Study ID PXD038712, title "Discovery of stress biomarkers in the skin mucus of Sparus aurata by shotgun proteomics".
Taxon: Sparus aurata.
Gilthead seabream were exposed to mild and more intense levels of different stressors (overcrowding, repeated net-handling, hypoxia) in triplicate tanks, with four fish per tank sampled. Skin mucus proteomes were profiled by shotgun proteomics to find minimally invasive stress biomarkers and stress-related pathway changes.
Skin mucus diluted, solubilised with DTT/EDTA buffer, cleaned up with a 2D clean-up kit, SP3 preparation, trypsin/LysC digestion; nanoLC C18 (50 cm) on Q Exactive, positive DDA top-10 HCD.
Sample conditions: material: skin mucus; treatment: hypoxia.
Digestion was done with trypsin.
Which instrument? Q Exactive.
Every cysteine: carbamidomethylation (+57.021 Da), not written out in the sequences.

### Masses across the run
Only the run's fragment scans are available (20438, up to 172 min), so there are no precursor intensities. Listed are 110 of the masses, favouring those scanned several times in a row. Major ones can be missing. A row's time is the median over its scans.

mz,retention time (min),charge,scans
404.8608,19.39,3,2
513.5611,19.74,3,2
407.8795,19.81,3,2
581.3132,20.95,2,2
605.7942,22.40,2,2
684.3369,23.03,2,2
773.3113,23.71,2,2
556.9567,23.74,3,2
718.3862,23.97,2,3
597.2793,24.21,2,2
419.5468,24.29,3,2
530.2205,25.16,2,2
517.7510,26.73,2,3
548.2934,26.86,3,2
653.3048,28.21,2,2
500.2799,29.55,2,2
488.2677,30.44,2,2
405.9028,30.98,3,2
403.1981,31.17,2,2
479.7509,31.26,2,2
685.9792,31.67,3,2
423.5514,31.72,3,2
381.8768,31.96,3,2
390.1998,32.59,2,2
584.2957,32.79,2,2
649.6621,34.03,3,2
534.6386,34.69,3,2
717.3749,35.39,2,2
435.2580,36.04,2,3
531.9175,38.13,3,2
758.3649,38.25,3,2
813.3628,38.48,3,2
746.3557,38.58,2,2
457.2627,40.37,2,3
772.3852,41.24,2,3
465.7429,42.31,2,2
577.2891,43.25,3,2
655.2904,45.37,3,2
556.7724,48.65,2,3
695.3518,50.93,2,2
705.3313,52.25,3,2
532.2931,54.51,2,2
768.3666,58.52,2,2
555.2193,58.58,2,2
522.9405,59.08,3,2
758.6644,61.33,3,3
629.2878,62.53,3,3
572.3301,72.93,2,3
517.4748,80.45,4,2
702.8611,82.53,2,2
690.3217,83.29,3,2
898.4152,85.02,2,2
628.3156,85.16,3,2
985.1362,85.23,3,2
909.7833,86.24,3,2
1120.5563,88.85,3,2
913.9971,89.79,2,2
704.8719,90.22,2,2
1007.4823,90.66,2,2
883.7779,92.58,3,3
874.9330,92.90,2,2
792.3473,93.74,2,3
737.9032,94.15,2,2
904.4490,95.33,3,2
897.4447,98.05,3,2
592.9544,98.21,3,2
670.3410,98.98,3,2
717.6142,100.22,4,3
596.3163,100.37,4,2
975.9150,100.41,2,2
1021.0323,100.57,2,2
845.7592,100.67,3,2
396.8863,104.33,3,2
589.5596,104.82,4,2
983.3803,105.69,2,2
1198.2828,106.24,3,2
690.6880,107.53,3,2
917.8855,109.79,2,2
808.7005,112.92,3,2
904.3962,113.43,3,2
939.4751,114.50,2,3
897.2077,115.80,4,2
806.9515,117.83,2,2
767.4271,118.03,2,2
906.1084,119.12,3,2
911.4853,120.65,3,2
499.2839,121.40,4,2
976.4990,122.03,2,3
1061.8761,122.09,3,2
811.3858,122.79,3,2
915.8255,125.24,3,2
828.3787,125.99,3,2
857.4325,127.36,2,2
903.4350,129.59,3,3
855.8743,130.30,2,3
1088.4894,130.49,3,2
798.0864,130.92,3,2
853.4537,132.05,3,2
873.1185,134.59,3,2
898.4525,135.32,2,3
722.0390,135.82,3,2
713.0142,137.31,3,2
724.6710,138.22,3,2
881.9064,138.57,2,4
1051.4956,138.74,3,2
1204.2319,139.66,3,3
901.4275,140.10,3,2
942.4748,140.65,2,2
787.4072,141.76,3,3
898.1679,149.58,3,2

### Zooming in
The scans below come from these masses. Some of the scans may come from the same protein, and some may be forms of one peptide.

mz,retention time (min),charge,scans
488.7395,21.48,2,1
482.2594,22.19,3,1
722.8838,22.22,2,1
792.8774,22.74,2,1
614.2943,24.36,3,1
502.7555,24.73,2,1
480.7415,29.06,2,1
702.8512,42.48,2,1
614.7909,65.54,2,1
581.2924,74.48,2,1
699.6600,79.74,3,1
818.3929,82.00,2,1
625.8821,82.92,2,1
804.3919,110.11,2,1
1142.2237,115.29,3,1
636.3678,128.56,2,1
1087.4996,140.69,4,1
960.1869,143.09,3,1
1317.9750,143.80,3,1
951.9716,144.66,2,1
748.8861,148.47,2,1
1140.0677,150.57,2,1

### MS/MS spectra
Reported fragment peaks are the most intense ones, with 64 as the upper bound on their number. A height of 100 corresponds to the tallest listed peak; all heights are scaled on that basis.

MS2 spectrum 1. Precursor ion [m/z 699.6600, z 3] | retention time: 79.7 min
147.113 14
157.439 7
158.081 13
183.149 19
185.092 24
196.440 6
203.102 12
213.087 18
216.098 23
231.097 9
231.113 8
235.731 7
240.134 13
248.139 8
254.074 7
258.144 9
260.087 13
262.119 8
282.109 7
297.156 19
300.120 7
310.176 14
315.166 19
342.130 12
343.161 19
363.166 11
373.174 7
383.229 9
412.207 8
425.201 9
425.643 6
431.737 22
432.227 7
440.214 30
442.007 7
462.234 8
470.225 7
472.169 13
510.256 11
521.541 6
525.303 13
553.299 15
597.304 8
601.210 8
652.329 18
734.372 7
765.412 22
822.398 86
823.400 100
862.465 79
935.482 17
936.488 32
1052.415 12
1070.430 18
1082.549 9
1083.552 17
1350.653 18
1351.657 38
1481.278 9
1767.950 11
Suggested sequence: ETSGDEKPDEFPINDIYK
Confidence: fairly confident, 90%
Fragment assignments:
147.113 14 y(1)+
157.439 7 unknown
158.081 13 unknown
183.149 19 unknown
185.092 24 unknown
196.440 6 unknown
203.102 12 a(2)+
213.087 18 b(2)-H2O+
216.098 23 unknown
231.097 9 b(2)+
231.113 8 unknown
235.731 7 unknown
240.134 13 unknown
248.139 8 unknown
254.074 7 unknown
258.144 9 unknown
260.087 13 int. SGD
262.119 8 unknown
282.109 7 unknown
297.156 19 unknown
300.120 7 b(3)-H2O+
310.176 14 y(2)+
315.166 19 unknown
342.130 12 int. PDE
343.161 19 int. IND
363.166 11 unknown
373.174 7 unknown
383.229 9 unknown
412.207 8 unknown
425.201 9 unknown
425.643 6 unknown
431.737 22 y(7)++
432.227 7 unknown
440.214 30 int. PIND
442.007 7 unknown
462.234 8 unknown
470.225 7 int. DEKP
472.169 13 b(5)-H2O+
510.256 11 unknown
521.541 6 unknown
525.303 13 unknown
553.299 15 int. PINDI
597.304 8 unknown
601.210 8 b(6)-H2O+
652.329 18 y(5)+
734.372 7 unknown
765.412 22 y(6)+
822.398 86 unknown
823.400 100 unknown
862.465 79 y(7)+
935.482 17 unknown
936.488 32 unknown
1052.415 12 unknown
1070.430 18 b(10)-H2O+
1082.549 9 unknown
1083.552 17 unknown
1350.653 18 y(11)+
1351.657 38 unknown
1481.278 9 unknown
1767.950 11 unknown

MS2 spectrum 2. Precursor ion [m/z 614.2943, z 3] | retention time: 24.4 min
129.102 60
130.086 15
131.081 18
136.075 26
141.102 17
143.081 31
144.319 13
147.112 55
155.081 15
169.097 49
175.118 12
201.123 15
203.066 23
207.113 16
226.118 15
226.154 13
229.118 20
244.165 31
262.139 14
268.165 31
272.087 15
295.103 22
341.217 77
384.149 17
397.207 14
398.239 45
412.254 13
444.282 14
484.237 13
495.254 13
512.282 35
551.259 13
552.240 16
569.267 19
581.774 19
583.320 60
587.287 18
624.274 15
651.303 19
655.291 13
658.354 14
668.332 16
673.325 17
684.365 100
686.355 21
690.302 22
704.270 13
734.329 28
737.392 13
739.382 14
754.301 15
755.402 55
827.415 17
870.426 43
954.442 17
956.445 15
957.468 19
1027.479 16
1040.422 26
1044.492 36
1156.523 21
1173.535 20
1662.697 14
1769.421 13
Suggested sequence: AANGSPAVESSDATANGPPK
Confidence: confident, 99%
Fragment assignments:
129.102 60 y(1)-H2O+
130.086 15 y(1)-NH3+
131.081 18 unknown
136.075 26 unknown
141.102 17 int. PA-CO
143.081 31 b(2)+
144.319 13 unknown
147.112 55 y(1)+
155.081 15 int. GP
169.097 49 int. PA
175.118 12 unknown
201.123 15 int. VE-CO
203.066 23 int. SD
207.113 16 unknown
226.118 15 unknown
226.154 13 y(2)-H2O+
229.118 20 int. VE
244.165 31 y(2)+
262.139 14 unknown
268.165 31 int. PAV
272.087 15 unknown
295.103 22 unknown
341.217 77 y(3)+
384.149 17 b(5)-NH3+
397.207 14 int. PAVE
398.239 45 y(4)+
412.254 13 unknown
444.282 14 unknown
484.237 13 int. PAVES
495.254 13 y(5)-NH3+
512.282 35 y(5)+
551.259 13 b(7)-H2O+
552.240 16 b(7)-NH3+
569.267 19 b(7)+
581.774 19 unknown
583.320 60 y(6)+
587.287 18 unknown
624.274 15 unknown
651.303 19 b(8)-NH3+
655.291 13 unknown
658.354 14 unknown
668.332 16 b(8)+
673.325 17 unknown
684.365 100 y(7)+
686.355 21 unknown
690.302 22 unknown
704.270 13 unknown
734.329 28 unknown
737.392 13 y(8)-H2O+
739.382 14 unknown
754.301 15 unknown
755.402 55 y(8)+
827.415 17 unknown
870.426 43 y(9)+
954.442 17 unknown
956.445 15 unknown
957.468 19 y(10)+
1027.479 16 unknown
1040.422 26 unknown
1044.492 36 y(11)+
1156.523 21 unknown
1173.535 20 y(12)+
1662.697 14 unknown
1769.421 13 unknown

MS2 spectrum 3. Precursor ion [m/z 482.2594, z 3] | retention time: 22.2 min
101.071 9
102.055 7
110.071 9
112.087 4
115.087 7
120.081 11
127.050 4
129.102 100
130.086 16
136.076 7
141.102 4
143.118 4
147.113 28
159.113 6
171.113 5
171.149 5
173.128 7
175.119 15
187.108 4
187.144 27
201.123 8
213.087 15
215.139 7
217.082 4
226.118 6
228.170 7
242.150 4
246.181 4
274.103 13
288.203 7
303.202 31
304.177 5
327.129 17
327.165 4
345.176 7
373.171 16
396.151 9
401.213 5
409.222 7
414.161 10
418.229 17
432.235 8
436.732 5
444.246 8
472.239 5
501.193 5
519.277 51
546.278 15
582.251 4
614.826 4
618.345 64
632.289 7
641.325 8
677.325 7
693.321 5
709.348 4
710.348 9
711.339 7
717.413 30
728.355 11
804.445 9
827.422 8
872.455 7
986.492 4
Suggested sequence: VKPDNSSVVTDGVK
Confidence: confident, 99%
Fragment assignments:
101.071 9 unknown
102.055 7 unknown
110.071 9 unknown
112.087 4 unknown
115.087 7 unknown
120.081 11 unknown
127.050 4 unknown
129.102 100 y(1)-H2O+
130.086 16 y(1)-NH3+
136.076 7 unknown
141.102 4 unknown
143.118 4 unknown
147.113 28 y(1)+
159.113 6 unknown
171.113 5 unknown
171.149 5 unknown
173.128 7 unknown
175.119 15 unknown
187.108 4 unknown
187.144 27 unknown
201.123 8 unknown
213.087 15 unknown
215.139 7 unknown
217.082 4 unknown
226.118 6 unknown
228.170 7 b(2)+
242.150 4 unknown
246.181 4 y(2)+
274.103 13 int. TDG
288.203 7 unknown
303.202 31 y(3)+
304.177 5 unknown
327.129 17 int. PDN
327.165 4 unknown
345.176 7 unknown
373.171 16 int. VTDG
396.151 9 unknown
401.213 5 unknown
409.222 7 unknown
414.161 10 int. PDNS
418.229 17 y(4)+
432.235 8 unknown
436.732 5 unknown
444.246 8 unknown
472.239 5 unknown
501.193 5 int. PDNSS
519.277 51 y(5)+
546.278 15 unknown
582.251 4 unknown
614.826 4 unknown
618.345 64 y(6)+
632.289 7 unknown
641.325 8 b(6)+
677.325 7 unknown
693.321 5 unknown
709.348 4 unknown
710.348 9 b(7)-H2O+
711.339 7 unknown
717.413 30 y(7)+
728.355 11 b(7)+
804.445 9 y(8)+
827.422 8 b(8)+
872.455 7 unknown
986.492 4 unknown

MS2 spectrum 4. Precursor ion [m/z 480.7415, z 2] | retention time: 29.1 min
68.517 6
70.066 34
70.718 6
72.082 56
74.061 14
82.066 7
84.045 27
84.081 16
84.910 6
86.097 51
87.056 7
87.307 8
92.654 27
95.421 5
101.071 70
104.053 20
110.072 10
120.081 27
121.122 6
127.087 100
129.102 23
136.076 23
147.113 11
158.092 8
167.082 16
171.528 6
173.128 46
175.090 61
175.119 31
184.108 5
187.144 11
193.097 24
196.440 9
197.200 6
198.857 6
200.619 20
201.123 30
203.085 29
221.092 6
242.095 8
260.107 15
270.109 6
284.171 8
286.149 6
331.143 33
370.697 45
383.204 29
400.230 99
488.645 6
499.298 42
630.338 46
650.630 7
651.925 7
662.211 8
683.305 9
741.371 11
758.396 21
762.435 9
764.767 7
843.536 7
Suggested sequence: AMQMVPQR
Confidence: confident, 99%
Fragment assignments:
68.517 6 unknown
70.066 34 immonium P
70.718 6 unknown
72.082 56 immonium V
74.061 14 unknown
82.066 7 unknown
84.045 27 immonium Q-NH3
84.081 16 unknown
84.910 6 unknown
86.097 51 unknown
87.056 7 unknown
87.307 8 unknown
92.654 27 unknown
95.421 5 unknown
101.071 70 immonium Q
104.053 20 immonium M
110.072 10 unknown
120.081 27 unknown
121.122 6 unknown
127.087 100 unknown
129.102 23 unknown
136.076 23 unknown
147.113 11 unknown
158.092 8 y(1)-NH3+
167.082 16 unknown
171.528 6 unknown
173.128 46 unknown
175.090 61 a(2)+
175.119 31 y(1)+
184.108 5 unknown
187.144 11 unknown
193.097 24 unknown
196.440 9 unknown
197.200 6 unknown
198.857 6 unknown
200.619 20 unknown
201.123 30 unknown
203.085 29 b(2)+
221.092 6 unknown
242.095 8 unknown
260.107 15 int. MQ
270.109 6 unknown
284.171 8 unknown
286.149 6 y(2)-NH3+
331.143 33 b(3)+
370.697 45 unknown
383.204 29 y(3)-NH3+
400.230 99 y(3)+
488.645 6 unknown
499.298 42 y(4)+
630.338 46 y(5)+
650.630 7 unknown
651.925 7 unknown
662.211 8 unknown
683.305 9 unknown
741.371 11 y(6)-NH3+
758.396 21 y(6)+
762.435 9 unknown
764.767 7 unknown
843.536 7 unknown

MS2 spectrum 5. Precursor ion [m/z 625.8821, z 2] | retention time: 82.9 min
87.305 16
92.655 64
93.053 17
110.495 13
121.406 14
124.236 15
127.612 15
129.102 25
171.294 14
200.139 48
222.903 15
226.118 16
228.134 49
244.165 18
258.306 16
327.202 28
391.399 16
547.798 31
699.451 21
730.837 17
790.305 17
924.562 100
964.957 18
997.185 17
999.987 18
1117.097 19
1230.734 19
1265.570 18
Suggested sequence: NLVPQQALVLR
Confidence: fairly confident, 90%
Fragment assignments:
87.305 16 unknown
92.655 64 unknown
93.053 17 unknown
110.495 13 unknown
121.406 14 unknown
124.236 15 unknown
127.612 15 unknown
129.102 25 unknown
171.294 14 unknown
200.139 48 a(2)+
222.903 15 unknown
226.118 16 unknown
228.134 49 b(2)+
244.165 18 unknown
258.306 16 unknown
327.202 28 b(3)+
391.399 16 unknown
547.798 31 unknown
699.451 21 y(6)+
730.837 17 unknown
790.305 17 unknown
924.562 100 y(8)+
964.957 18 unknown
997.185 17 unknown
999.987 18 unknown
1117.097 19 unknown
1230.734 19 unknown
1265.570 18 unknown

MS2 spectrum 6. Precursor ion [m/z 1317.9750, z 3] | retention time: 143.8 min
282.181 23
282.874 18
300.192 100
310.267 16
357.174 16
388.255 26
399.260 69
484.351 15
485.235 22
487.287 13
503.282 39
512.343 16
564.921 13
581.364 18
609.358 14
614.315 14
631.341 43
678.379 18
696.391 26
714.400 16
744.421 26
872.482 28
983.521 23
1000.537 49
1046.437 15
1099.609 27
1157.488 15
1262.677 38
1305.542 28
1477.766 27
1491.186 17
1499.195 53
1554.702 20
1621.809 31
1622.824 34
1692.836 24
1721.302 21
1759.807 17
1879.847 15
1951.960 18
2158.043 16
Suggested sequence: SVIVLDSLQPGMFHFDDVMQAGSSQYVQQLQDLQK
Confidence: confident, 99%
Fragment assignments:
282.181 23 b(3)-H2O+
282.874 18 unknown
300.192 100 b(3)+
310.267 16 unknown
357.174 16 int. LQD
388.255 26 y(3)+
399.260 69 b(4)+
484.351 15 a(5)+
485.235 22 int. QLQD
487.287 13 unknown
503.282 39 y(4)+
512.343 16 b(5)+
564.921 13 unknown
581.364 18 unknown
609.358 14 b(6)-H2O+
614.315 14 y(5)-NH3+
631.341 43 y(5)+
678.379 18 unknown
696.391 26 b(7)-H2O+
714.400 16 b(7)+
744.421 26 y(6)+
872.482 28 y(7)+
983.521 23 y(8)-NH3+
1000.537 49 y(8)+
1046.437 15 unknown
1099.609 27 y(9)+
1157.488 15 unknown
1262.677 38 y(10)+
1305.542 28 unknown
1477.766 27 y(12)+
1491.186 17 unknown
1499.195 53 y(26)++
1554.702 20 y(27)-NH3++
1621.809 31 y(14)+
1622.824 34 y(14)+ iso1
1692.836 24 y(15)+
1721.302 21 unknown
1759.807 17 unknown
1879.847 15 unknown
1951.960 18 y(17)+
2158.043 16 unknown

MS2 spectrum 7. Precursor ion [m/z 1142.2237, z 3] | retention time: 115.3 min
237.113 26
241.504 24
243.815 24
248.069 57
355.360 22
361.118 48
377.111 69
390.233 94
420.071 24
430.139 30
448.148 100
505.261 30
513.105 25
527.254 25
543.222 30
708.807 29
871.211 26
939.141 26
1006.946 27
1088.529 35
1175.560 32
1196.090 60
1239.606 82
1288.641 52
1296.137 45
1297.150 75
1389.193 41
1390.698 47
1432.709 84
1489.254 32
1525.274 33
Suggested sequence: SCEALSSVLSSQSSSLRELDLSNNNLQDSGVK
Confidence: doubtful, 30%
Other contenders: SCEALSSVISSQSSSLRELDLSNNNLQDSGVK - doubtful, 30%; SCEALSSVLSSQSSSLREIDLSNNNLQDSGVK - doubtful, 30%
The I/L forms fit the peaks equally well.
Fragment assignments (top candidate):
237.113 26 unknown
241.504 24 unknown
243.815 24 unknown
248.069 57 b(2)+
355.360 22 unknown
361.118 48 int. CEA
377.111 69 b(3)+
390.233 94 y(4)+
420.071 24 unknown
430.139 30 b(4)-H2O+
448.148 100 b(4)+
505.261 30 y(5)+
513.105 25 unknown
527.254 25 unknown
543.222 30 b(5)-H2O+
708.807 29 unknown
871.211 26 unknown
939.141 26 unknown
1006.946 27 unknown
1088.529 35 y(10)+
1175.560 32 y(11)+
1196.090 60 y(22)++
1239.606 82 y(23)++
1288.641 52 y(12)+
1296.137 45 y(24)++
1297.150 75 unknown
1389.193 41 y(26)++
1390.698 47 unknown
1432.709 84 y(27)++
1489.254 32 y(28)++
1525.274 33 unknown

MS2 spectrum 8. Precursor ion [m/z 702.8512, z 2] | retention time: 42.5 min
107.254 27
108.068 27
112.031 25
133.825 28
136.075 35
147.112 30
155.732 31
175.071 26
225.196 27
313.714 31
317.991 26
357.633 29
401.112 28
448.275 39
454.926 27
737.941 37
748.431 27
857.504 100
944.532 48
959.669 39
Suggested sequence: SSGNDSPALQSLTK
Confidence: fairly confident, 90%
Fragment assignments:
107.254 27 unknown
108.068 27 unknown
112.031 25 unknown
133.825 28 unknown
136.075 35 unknown
147.112 30 y(1)+
155.732 31 unknown
175.071 26 b(2)+
225.196 27 unknown
313.714 31 unknown
317.991 26 unknown
357.633 29 unknown
401.112 28 unknown
448.275 39 y(4)+
454.926 27 unknown
737.941 37 unknown
748.431 27 unknown
857.504 100 y(8)+
944.532 48 y(9)+
959.669 39 unknown

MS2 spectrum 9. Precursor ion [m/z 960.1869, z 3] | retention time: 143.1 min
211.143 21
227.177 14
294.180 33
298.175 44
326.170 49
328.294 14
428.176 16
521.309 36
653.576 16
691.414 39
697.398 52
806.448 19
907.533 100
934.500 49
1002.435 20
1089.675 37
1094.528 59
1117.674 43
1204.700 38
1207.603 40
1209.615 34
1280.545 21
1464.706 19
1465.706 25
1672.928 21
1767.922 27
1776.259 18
Suggested sequence: VINRDVPLPISPIDAALCGADGINLFK
Confidence: fairly confident, 90%
Fragment assignments:
211.143 21 int. PL
227.177 14 unknown
294.180 33 y(2)+
298.175 44 int. PIS
326.170 49 int. PID
328.294 14 unknown
428.176 16 unknown
521.309 36 y(4)+
653.576 16 unknown
691.414 39 y(6)+
697.398 52 b(6)+
806.448 19 y(7)+
907.533 100 b(8)+
934.500 49 y(9)+
1002.435 20 unknown
1089.675 37 a(10)+
1094.528 59 y(10)+
1117.674 43 b(10)+
1204.700 38 b(11)+
1207.603 40 y(11)+
1209.615 34 unknown
1280.545 21 unknown
1464.706 19 y(14)+
1465.706 25 y(14)+ iso1
1672.928 21 unknown
1767.922 27 unknown
1776.259 18 unknown

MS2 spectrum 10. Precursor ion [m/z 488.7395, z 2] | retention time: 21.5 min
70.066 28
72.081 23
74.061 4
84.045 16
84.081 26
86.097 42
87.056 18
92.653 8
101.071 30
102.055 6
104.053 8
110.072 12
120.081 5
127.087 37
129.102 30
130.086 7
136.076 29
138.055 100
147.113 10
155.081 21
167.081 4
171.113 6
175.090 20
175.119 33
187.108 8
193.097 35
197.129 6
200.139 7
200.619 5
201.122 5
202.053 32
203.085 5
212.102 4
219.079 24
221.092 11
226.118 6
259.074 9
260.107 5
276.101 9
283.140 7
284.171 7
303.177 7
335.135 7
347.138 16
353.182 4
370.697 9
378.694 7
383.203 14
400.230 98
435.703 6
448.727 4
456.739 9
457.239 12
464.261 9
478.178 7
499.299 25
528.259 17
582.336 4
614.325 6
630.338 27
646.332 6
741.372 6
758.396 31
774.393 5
Against scan 4, this peptide measures about 16.00 Da heavier. The peaks in common include that scan's y(1)+, y(3)+, y(4)+, y(5)+ and y(6)+. Shifted by that mass: scan 4's b(2)+ to 219.079, b(3)+ to 347.138.
Suggested sequence: AM[Oxidation]QMVPQR
Confidence: confident, 99%
Fragment assignments:
70.066 28 immonium P
72.081 23 immonium V
74.061 4 unknown
84.045 16 immonium Q-NH3
84.081 26 unknown
86.097 42 unknown
87.056 18 unknown
92.653 8 unknown
101.071 30 immonium Q
102.055 6 unknown
104.053 8 immonium M
110.072 12 unknown
120.081 5 unknown
127.087 37 unknown
129.102 30 unknown
130.086 7 unknown
136.076 29 unknown
138.055 100 unknown
147.113 10 unknown
155.081 21 b(2)-CH4SO+
167.081 4 unknown
171.113 6 unknown
175.090 20 unknown
175.119 33 y(1)+
187.108 8 unknown
193.097 35 unknown
197.129 6 unknown
200.139 7 unknown
200.619 5 unknown
201.122 5 unknown
202.053 32 unknown
203.085 5 unknown
212.102 4 unknown
219.079 24 b(2)+
221.092 11 unknown
226.118 6 unknown
259.074 9 unknown
260.107 5 unknown
276.101 9 unknown
283.140 7 b(3)-CH4SO+
284.171 7 unknown
303.177 7 y(2)+
335.135 7 unknown
347.138 16 b(3)+
353.182 4 unknown
370.697 9 unknown
378.694 7 unknown
383.203 14 y(3)-NH3+
400.230 98 y(3)+
435.703 6 unknown
448.727 4 unknown
456.739 9 p-CH4SO++
457.239 12 unknown
464.261 9 unknown
478.178 7 b(4)+
499.299 25 y(4)+
528.259 17 unknown
582.336 4 unknown
614.325 6 unknown
630.338 27 y(5)+
646.332 6 unknown
741.372 6 y(6)-NH3+
758.396 31 y(6)+
774.393 5 unknown

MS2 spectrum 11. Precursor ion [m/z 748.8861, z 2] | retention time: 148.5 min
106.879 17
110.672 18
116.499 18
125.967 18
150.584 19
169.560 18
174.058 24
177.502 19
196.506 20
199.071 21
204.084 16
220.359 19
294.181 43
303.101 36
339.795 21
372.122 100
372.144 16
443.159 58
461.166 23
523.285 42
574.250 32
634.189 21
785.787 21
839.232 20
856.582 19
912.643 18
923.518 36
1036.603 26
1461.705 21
Suggested sequence: [Acetyl]-MESAISTIVTQFK
Confidence: confident, 99%
Fragment assignments:
106.879 17 unknown
110.672 18 unknown
116.499 18 unknown
125.967 18 unknown
150.584 19 unknown
169.560 18 unknown
174.058 24 b(1)+
177.502 19 unknown
196.506 20 unknown
199.071 21 unknown
204.084 16 unknown
220.359 19 unknown
294.181 43 y(2)+
303.101 36 b(2)+
339.795 21 unknown
372.122 100 b(3)-H2O+
372.144 16 unknown
443.159 58 b(4)-H2O+
461.166 23 b(4)+
523.285 42 y(4)+
574.250 32 b(5)+
634.189 21 unknown
785.787 21 unknown
839.232 20 unknown
856.582 19 unknown
912.643 18 unknown
923.518 36 y(8)+
1036.603 26 y(9)+
1461.705 21 unknown

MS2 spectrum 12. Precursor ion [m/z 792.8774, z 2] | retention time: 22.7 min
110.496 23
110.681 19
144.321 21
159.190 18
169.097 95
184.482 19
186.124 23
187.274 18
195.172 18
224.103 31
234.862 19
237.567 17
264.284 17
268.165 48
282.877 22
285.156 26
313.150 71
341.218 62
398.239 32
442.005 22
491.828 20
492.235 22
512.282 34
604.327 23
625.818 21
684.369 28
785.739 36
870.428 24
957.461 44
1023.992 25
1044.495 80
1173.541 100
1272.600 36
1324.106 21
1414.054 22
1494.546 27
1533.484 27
Compared with scan 2, the neutral mass is about 256.12 Da lighter. Recurring here: that scan's y(3)+, y(4)+, y(5)+, y(7)+, y(9)+, y(10)+, y(11)+ and y(12)+. Shifted by that mass: that scan's b(7)+ to 313.150 (b(4)+ here).
Suggested sequence: GSPAVESSDATANGPPK
Confidence: confident, 99%
Fragment assignments:
110.496 23 unknown
110.681 19 unknown
144.321 21 unknown
159.190 18 unknown
169.097 95 int. PA
184.482 19 unknown
186.124 23 unknown
187.274 18 unknown
195.172 18 unknown
224.103 31 b(3)-H2O+
234.862 19 unknown
237.567 17 unknown
264.284 17 unknown
268.165 48 int. PAV
282.877 22 unknown
285.156 26 a(4)+
313.150 71 b(4)+
341.218 62 y(3)+
398.239 32 y(4)+
442.005 22 unknown
491.828 20 unknown
492.235 22 unknown
512.282 34 y(5)+
604.327 23 unknown
625.818 21 unknown
684.369 28 y(7)+
785.739 36 unknown
870.428 24 y(9)+
957.461 44 y(10)+
1023.992 25 unknown
1044.495 80 y(11)+
1173.541 100 y(12)+
1272.600 36 y(13)+
1324.106 21 unknown
1414.054 22 unknown
1494.546 27 unknown
1533.484 27 unknown

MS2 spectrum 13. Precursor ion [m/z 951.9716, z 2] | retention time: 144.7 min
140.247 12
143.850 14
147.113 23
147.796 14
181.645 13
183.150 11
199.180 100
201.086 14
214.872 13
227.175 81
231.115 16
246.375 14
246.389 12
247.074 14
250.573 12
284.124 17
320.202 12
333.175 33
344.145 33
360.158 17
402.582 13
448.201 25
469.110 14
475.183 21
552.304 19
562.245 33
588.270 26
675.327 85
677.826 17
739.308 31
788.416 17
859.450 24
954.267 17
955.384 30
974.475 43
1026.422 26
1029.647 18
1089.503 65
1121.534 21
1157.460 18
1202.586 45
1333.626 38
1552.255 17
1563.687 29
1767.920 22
Suggested sequence: LLLDDMLDDAILNDGEK
Confidence: confident, 99%
Fragment assignments:
140.247 12 unknown
143.850 14 unknown
147.113 23 y(1)+
147.796 14 unknown
181.645 13 unknown
183.150 11 unknown
199.180 100 a(2)+
201.086 14 unknown
214.872 13 unknown
227.175 81 b(2)+
231.115 16 unknown
246.375 14 unknown
246.389 12 unknown
247.074 14 int. DM
250.573 12 unknown
284.124 17 unknown
320.202 12 unknown
333.175 33 y(3)+
344.145 33 int. LDD
360.158 17 int. DML
402.582 13 unknown
448.201 25 y(4)+
469.110 14 unknown
475.183 21 int. LDDM
552.304 19 b(5)-H2O+
562.245 33 y(5)+
588.270 26 unknown
675.327 85 y(6)+
677.826 17 unknown
739.308 31 unknown
788.416 17 y(7)+
859.450 24 y(8)+
954.267 17 unknown
955.384 30 unknown
974.475 43 y(9)+
1026.422 26 unknown
1029.647 18 unknown
1089.503 65 y(10)+
1121.534 21 unknown
1157.460 18 unknown
1202.586 45 y(11)+
1333.626 38 y(12)+
1552.255 17 unknown
1563.687 29 y(14)+
1767.920 22 unknown
Likely also present: MVLHGGGPATEAETMLVMASESMDQMK [z=3] - 231.115 -> b(2)+; 739.308 -> y(6)+; 955.384 -> y(8)+; 1026.422 -> y(9)+; 1121.534 -> b(12)+; 1157.460 -> y(10)+

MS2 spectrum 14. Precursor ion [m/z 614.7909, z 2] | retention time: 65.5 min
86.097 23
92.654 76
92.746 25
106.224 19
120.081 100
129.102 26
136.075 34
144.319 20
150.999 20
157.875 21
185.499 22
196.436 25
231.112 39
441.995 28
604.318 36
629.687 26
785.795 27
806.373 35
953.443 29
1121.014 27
Suggested sequence: QFFSDWRDK
Confidence: fairly confident, 90%
Fragment assignments:
86.097 23 unknown
92.654 76 unknown
92.746 25 unknown
106.224 19 unknown
120.081 100 immonium F
129.102 26 y(1)-H2O+
136.075 34 unknown
144.319 20 unknown
150.999 20 unknown
157.875 21 unknown
185.499 22 unknown
196.436 25 unknown
231.112 39 unknown
441.995 28 unknown
604.318 36 y(4)+
629.687 26 unknown
785.795 27 unknown
806.373 35 y(6)+
953.443 29 y(7)+
1121.014 27 unknown

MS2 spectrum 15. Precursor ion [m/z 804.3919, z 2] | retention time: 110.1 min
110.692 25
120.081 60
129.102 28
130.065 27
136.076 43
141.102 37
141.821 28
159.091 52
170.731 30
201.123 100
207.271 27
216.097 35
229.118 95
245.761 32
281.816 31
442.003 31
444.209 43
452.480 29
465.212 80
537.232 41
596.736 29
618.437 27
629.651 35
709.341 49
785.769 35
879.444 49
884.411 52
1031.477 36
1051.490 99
Suggested sequence: DLSQIGDAVMISCAK
Confidence: fairly confident, 90%
Fragment assignments:
110.692 25 unknown
120.081 60 unknown
129.102 28 y(1)-H2O+
130.065 27 unknown
136.076 43 unknown
141.102 37 unknown
141.821 28 unknown
159.091 52 unknown
170.731 30 unknown
201.123 100 a(2)+
207.271 27 unknown
216.097 35 int. SQ
229.118 95 b(2)+
245.761 32 unknown
281.816 31 unknown
442.003 31 unknown
444.209 43 b(4)+
452.480 29 unknown
465.212 80 y(4)+
537.232 41 unknown
596.736 29 unknown
618.437 27 unknown
629.651 35 unknown
709.341 49 y(6)+
785.769 35 unknown
879.444 49 y(8)+
884.411 52 unknown
1031.477 36 unknown
1051.490 99 y(10)+

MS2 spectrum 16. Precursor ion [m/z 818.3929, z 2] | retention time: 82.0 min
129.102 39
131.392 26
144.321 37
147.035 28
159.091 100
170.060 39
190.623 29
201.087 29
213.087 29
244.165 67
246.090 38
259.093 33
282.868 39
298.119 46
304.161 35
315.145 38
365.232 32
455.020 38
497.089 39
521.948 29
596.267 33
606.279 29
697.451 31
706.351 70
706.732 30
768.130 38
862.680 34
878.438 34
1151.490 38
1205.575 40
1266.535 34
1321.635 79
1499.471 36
Suggested sequence: WQSQDLATPEAFSR
Confidence: tentative, 60%
Fragment assignments:
129.102 39 unknown
131.392 26 unknown
144.321 37 unknown
147.035 28 unknown
159.091 100 immonium W
170.060 39 unknown
190.623 29 unknown
201.087 29 unknown
213.087 29 unknown
244.165 67 unknown
246.090 38 unknown
259.093 33 unknown
282.868 39 unknown
298.119 46 b(2)-NH3+
304.161 35 unknown
315.145 38 b(2)+
365.232 32 unknown
455.020 38 unknown
497.089 39 unknown
521.948 29 unknown
596.267 33 unknown
606.279 29 unknown
697.451 31 unknown
706.351 70 y(6)+
706.732 30 unknown
768.130 38 unknown
862.680 34 unknown
878.438 34 y(8)+
1151.490 38 unknown
1205.575 40 unknown
1266.535 34 unknown
1321.635 79 y(12)+
1499.471 36 unknown

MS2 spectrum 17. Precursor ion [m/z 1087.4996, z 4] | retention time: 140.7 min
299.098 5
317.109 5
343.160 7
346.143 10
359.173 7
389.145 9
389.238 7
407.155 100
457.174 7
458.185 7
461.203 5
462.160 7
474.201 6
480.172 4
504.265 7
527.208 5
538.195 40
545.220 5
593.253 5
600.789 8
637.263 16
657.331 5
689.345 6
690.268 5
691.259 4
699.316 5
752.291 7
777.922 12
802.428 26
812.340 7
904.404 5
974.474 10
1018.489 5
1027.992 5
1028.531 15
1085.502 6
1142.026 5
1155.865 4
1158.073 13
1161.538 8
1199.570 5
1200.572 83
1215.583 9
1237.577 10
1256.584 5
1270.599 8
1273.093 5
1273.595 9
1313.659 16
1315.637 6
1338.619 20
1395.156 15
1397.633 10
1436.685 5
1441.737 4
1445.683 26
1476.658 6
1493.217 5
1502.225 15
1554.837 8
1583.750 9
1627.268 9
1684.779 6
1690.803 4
Suggested sequence: DYQMVDINDSYLTLMDDSGDTREDLKLPEGDLGQDIEK
Confidence: confident, 99%
Fragment assignments:
299.098 5 int. NDS-H2O
317.109 5 int. NDS
343.160 7 int. DIN
346.143 10 int. MVD
359.173 7 int. QMV
389.145 9 b(3)-H2O+
389.238 7 y(3)+
407.155 100 b(3)+
457.174 7 unknown
458.185 7 int. DIND
461.203 5 int. TLMD
462.160 7 unknown
474.201 6 int. QMVD
480.172 4 int. NDSY
504.265 7 y(4)+
527.208 5 unknown
538.195 40 b(4)+
545.220 5 unknown
593.253 5 unknown
600.789 8 y(11)++
637.263 16 b(5)+
657.331 5 y(12)++
689.345 6 y(6)+
690.268 5 unknown
691.259 4 unknown
699.316 5 unknown
752.291 7 b(6)+
777.922 12 y(14)++
802.428 26 y(7)+
812.340 7 unknown
904.404 5 unknown
974.474 10 y(9)+
1018.489 5 unknown
1027.992 5 unknown
1028.531 15 y(18)++
1085.502 6 y(10)-H2O+
1142.026 5 unknown
1155.865 4 unknown
1158.073 13 y(21)++
1161.538 8 y(31)+++
1199.570 5 unknown
1200.572 83 y(11)+
1215.583 9 y(22)++
1237.577 10 y(33)+++
1256.584 5 unknown
1270.599 8 y(34)+++
1273.093 5 y(23)++
1273.595 9 y(23)++ iso1
1313.659 16 y(12)+
1315.637 6 unknown
1338.619 20 y(24)++
1395.156 15 y(25)++
1397.633 10 unknown
1436.685 5 y(26)-H2O++
1441.737 4 y(13)+
1445.683 26 y(26)++
1476.658 6 unknown
1493.217 5 y(27)-H2O++
1502.225 15 y(27)++
1554.837 8 y(14)+
1583.750 9 y(28)++
1627.268 9 y(29)++
1684.779 6 y(30)++
1690.803 4 unknown

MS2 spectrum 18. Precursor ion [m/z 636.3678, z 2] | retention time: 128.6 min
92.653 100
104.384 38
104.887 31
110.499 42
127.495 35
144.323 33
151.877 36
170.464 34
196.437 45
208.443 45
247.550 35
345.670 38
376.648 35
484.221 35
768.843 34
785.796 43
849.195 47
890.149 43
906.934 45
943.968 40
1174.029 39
Suggested sequence: no confident match

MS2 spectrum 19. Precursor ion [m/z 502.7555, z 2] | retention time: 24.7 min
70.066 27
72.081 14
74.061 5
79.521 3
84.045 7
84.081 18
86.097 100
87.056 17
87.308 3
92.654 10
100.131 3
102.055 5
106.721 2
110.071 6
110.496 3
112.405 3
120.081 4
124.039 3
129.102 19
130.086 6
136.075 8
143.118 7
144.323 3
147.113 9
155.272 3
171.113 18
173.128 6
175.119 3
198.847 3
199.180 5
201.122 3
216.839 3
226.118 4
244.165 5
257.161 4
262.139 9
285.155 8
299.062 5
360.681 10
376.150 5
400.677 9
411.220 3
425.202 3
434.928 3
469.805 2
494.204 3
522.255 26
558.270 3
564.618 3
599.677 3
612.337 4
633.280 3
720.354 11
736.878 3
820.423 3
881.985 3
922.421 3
Suggested sequence: IGNPTPYDK
Confidence: confident, 99%
Fragment assignments:
70.066 27 immonium P
72.081 14 unknown
74.061 5 immonium T
79.521 3 unknown
84.045 7 unknown
84.081 18 immonium K-NH3
86.097 100 immonium L/I
87.056 17 immonium N
87.308 3 unknown
92.654 10 unknown
100.131 3 unknown
102.055 5 unknown
106.721 2 unknown
110.071 6 unknown
110.496 3 unknown
112.405 3 unknown
120.081 4 unknown
124.039 3 unknown
129.102 19 y(1)-H2O+
130.086 6 y(1)-NH3+
136.075 8 immonium Y
143.118 7 a(2)+
144.323 3 unknown
147.113 9 y(1)+
155.272 3 unknown
171.113 18 b(2)+
173.128 6 unknown
175.119 3 unknown
198.847 3 unknown
199.180 5 unknown
201.122 3 unknown
216.839 3 unknown
226.118 4 unknown
244.165 5 unknown
257.161 4 a(3)+
262.139 9 y(2)+
285.155 8 b(3)+
299.062 5 unknown
360.681 10 y(6)++
376.150 5 int. PYD
400.677 9 unknown
411.220 3 unknown
425.202 3 y(3)+
434.928 3 unknown
469.805 2 unknown
494.204 3 unknown
522.255 26 y(4)+
558.270 3 unknown
564.618 3 unknown
599.677 3 unknown
612.337 4 unknown
633.280 3 unknown
720.354 11 y(6)+
736.878 3 unknown
820.423 3 unknown
881.985 3 unknown
922.421 3 unknown

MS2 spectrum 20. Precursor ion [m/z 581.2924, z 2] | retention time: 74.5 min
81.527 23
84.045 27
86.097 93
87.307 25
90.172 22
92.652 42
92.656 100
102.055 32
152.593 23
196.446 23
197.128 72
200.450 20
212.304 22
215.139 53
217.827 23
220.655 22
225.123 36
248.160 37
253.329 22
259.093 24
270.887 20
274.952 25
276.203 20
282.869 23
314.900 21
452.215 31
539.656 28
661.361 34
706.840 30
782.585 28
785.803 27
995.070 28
Suggested sequence: not identified

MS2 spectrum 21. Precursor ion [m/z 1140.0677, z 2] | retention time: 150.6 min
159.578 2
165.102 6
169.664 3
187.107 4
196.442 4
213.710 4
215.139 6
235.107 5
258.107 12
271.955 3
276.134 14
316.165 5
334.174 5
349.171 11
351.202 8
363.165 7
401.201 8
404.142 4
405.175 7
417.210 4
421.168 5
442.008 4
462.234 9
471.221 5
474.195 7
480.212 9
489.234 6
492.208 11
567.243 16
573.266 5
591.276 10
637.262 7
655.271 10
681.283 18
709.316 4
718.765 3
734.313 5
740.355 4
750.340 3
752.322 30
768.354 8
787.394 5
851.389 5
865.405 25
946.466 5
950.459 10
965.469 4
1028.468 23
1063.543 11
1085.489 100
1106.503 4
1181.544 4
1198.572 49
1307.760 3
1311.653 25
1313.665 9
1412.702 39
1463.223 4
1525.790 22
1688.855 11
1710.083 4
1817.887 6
Suggested sequence: VSFQEYLTLIGYLANSMSDK
Confidence: confident, 99%
Fragment assignments:
159.578 2 unknown
165.102 6 unknown
169.664 3 unknown
187.107 4 b(2)+
196.442 4 unknown
213.710 4 unknown
215.139 6 int. LT
235.107 5 int. SF
258.107 12 int. QE
271.955 3 unknown
276.134 14 int. FQ
316.165 5 b(3)-H2O+
334.174 5 b(3)+
349.171 11 y(3)+
351.202 8 unknown
363.165 7 int. SFQ
401.201 8 unknown
404.142 4 unknown
405.175 7 int. FQE
417.210 4 unknown
421.168 5 int. QEY
442.008 4 unknown
462.234 9 b(4)+
471.221 5 unknown
474.195 7 unknown
480.212 9 y(4)+
489.234 6 unknown
492.208 11 int. SFQE
567.243 16 y(5)+
573.266 5 b(5)-H2O+
591.276 10 b(5)+
637.262 7 unknown
655.271 10 unknown
681.283 18 y(6)+
709.316 4 unknown
718.765 3 unknown
734.313 5 y(7)-H2O+
740.355 4 unknown
750.340 3 unknown
752.322 30 y(7)+
768.354 8 unknown
787.394 5 unknown
851.389 5 unknown
865.405 25 y(8)+
946.466 5 unknown
950.459 10 b(8)-H2O+
965.469 4 unknown
1028.468 23 y(9)+
1063.543 11 b(9)-H2O+
1085.489 100 y(10)+
1106.503 4 unknown
1181.544 4 y(11)-NH3+
1198.572 49 y(11)+
1307.760 3 unknown
1311.653 25 y(12)+
1313.665 9 unknown
1412.702 39 y(13)+
1463.223 4 unknown
1525.790 22 y(14)+
1688.855 11 y(15)+
1710.083 4 unknown
1817.887 6 y(16)+

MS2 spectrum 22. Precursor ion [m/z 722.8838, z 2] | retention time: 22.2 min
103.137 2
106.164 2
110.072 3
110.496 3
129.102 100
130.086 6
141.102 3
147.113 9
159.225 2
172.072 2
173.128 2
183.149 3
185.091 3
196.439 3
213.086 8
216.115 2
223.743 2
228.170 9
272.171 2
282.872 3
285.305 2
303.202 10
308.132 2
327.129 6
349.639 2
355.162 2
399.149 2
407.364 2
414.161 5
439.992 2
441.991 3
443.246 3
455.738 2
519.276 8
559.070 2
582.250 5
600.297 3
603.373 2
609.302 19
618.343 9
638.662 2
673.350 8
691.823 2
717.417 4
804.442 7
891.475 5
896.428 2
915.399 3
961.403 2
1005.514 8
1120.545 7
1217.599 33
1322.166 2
The same neutral mass as scan 3, at another charge and at about the same time. The peaks in common include scan 3's b(2)+, y(1)+, y(3)+, y(5)+, y(6)+, y(7)+ and y(8)+.
Suggested sequence: VKPDNSSVVTDGVK
Confidence: confident, 99%
Fragment assignments:
103.137 2 unknown
106.164 2 unknown
110.072 3 unknown
110.496 3 unknown
129.102 100 y(1)-H2O+
130.086 6 y(1)-NH3+
141.102 3 unknown
147.113 9 y(1)+
159.225 2 unknown
172.072 2 unknown
173.128 2 unknown
183.149 3 unknown
185.091 3 int. PD-CO
196.439 3 unknown
213.086 8 int. PD
216.115 2 unknown
223.743 2 unknown
228.170 9 b(2)+
272.171 2 unknown
282.872 3 unknown
285.305 2 unknown
303.202 10 y(3)+
308.132 2 unknown
327.129 6 int. PDN
349.639 2 unknown
355.162 2 unknown
399.149 2 unknown
407.364 2 unknown
414.161 5 int. PDNS
439.992 2 unknown
441.991 3 unknown
443.246 3 unknown
455.738 2 unknown
519.276 8 y(5)+
559.070 2 unknown
582.250 5 unknown
600.297 3 b(12)++
603.373 2 unknown
609.302 19 y(12)++
618.343 9 y(6)+
638.662 2 unknown
673.350 8 y(13)++
691.823 2 unknown
717.417 4 y(7)+
804.442 7 y(8)+
891.475 5 y(9)+
896.428 2 unknown
915.399 3 unknown
961.403 2 unknown
1005.514 8 y(10)+
1120.545 7 y(11)+
1217.599 33 y(12)+
1322.166 2 unknown

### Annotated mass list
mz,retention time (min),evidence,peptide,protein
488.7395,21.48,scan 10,AM[Oxidation]QMVPQR,ACTN4
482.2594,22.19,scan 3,VKPDNSSVVTDGVK,ETFB
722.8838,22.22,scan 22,VKPDNSSVVTDGVK,ETFB
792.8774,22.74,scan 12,GSPAVESSDATANGPPK,VARS1
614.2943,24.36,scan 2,AANGSPAVESSDATANGPPK,VARS1
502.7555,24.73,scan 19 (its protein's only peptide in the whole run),IGNPTPYDK,RPA1 (rests on one peptide)
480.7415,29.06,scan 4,AMQMVPQR,ACTN4
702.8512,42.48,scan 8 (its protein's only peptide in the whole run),SSGNDSPALQSLTK,Aldo-keto reductase family 1 member B7-like (A0A671VUF3) (rests on one peptide)
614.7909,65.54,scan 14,QFFSDWRDK,scinlb
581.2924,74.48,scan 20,unknown,-
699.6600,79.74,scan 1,ETSGDEKPDEFPINDIYK,Caspase a (A0A671UXN2)
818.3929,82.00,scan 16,WQSQDLATPEAFSR (uncertain),"sirt5b, if the peptide is right"
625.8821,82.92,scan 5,NLVPQQALVLR,ATP1A1
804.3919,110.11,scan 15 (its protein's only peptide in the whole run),DLSQIGDAVMISCAK,PCNA (rests on one peptide)
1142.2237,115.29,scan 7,SCEALSSVLSSQSSSLRELDLSNNNLQDSGVK (I or L uncertain),a variant or close relative of NACHT domain-containing protein (A0A671WF72)
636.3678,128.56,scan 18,unknown,-
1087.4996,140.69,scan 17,DYQMVDINDSYLTLMDDSGDTREDLKLPEGDLGQDIEK,eif5a2
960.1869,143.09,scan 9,VINRDVPLPISPIDAALCGADGINLFK,hpxb
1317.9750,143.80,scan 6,SVIVLDSLQPGMFHFDDVMQAGSSQYVQQLQDLQK,ACSF2
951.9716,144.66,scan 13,LLLDDMLDDAILNDGEK,Caspase a (A0A671UXN2)
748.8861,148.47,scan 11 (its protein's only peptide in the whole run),[Acetyl]-MESAISTIVTQFK,s100a11 (rests on one peptide)
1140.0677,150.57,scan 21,VSFQEYLTLIGYLANSMSDK,si:ch211-105c13.3

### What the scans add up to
- Scans 1 and 13: 2 peptides of Caspase a (LOC115594230, A0A671UXN2). These scans cover residues 24-40 and 234-251 of its 403 residues.
- Scans 2 and 12: 2 peptides of Valine--tRNA ligase (VARS1, A0A671YKS2). These scans cover residues 220-239 of its 1277 residues.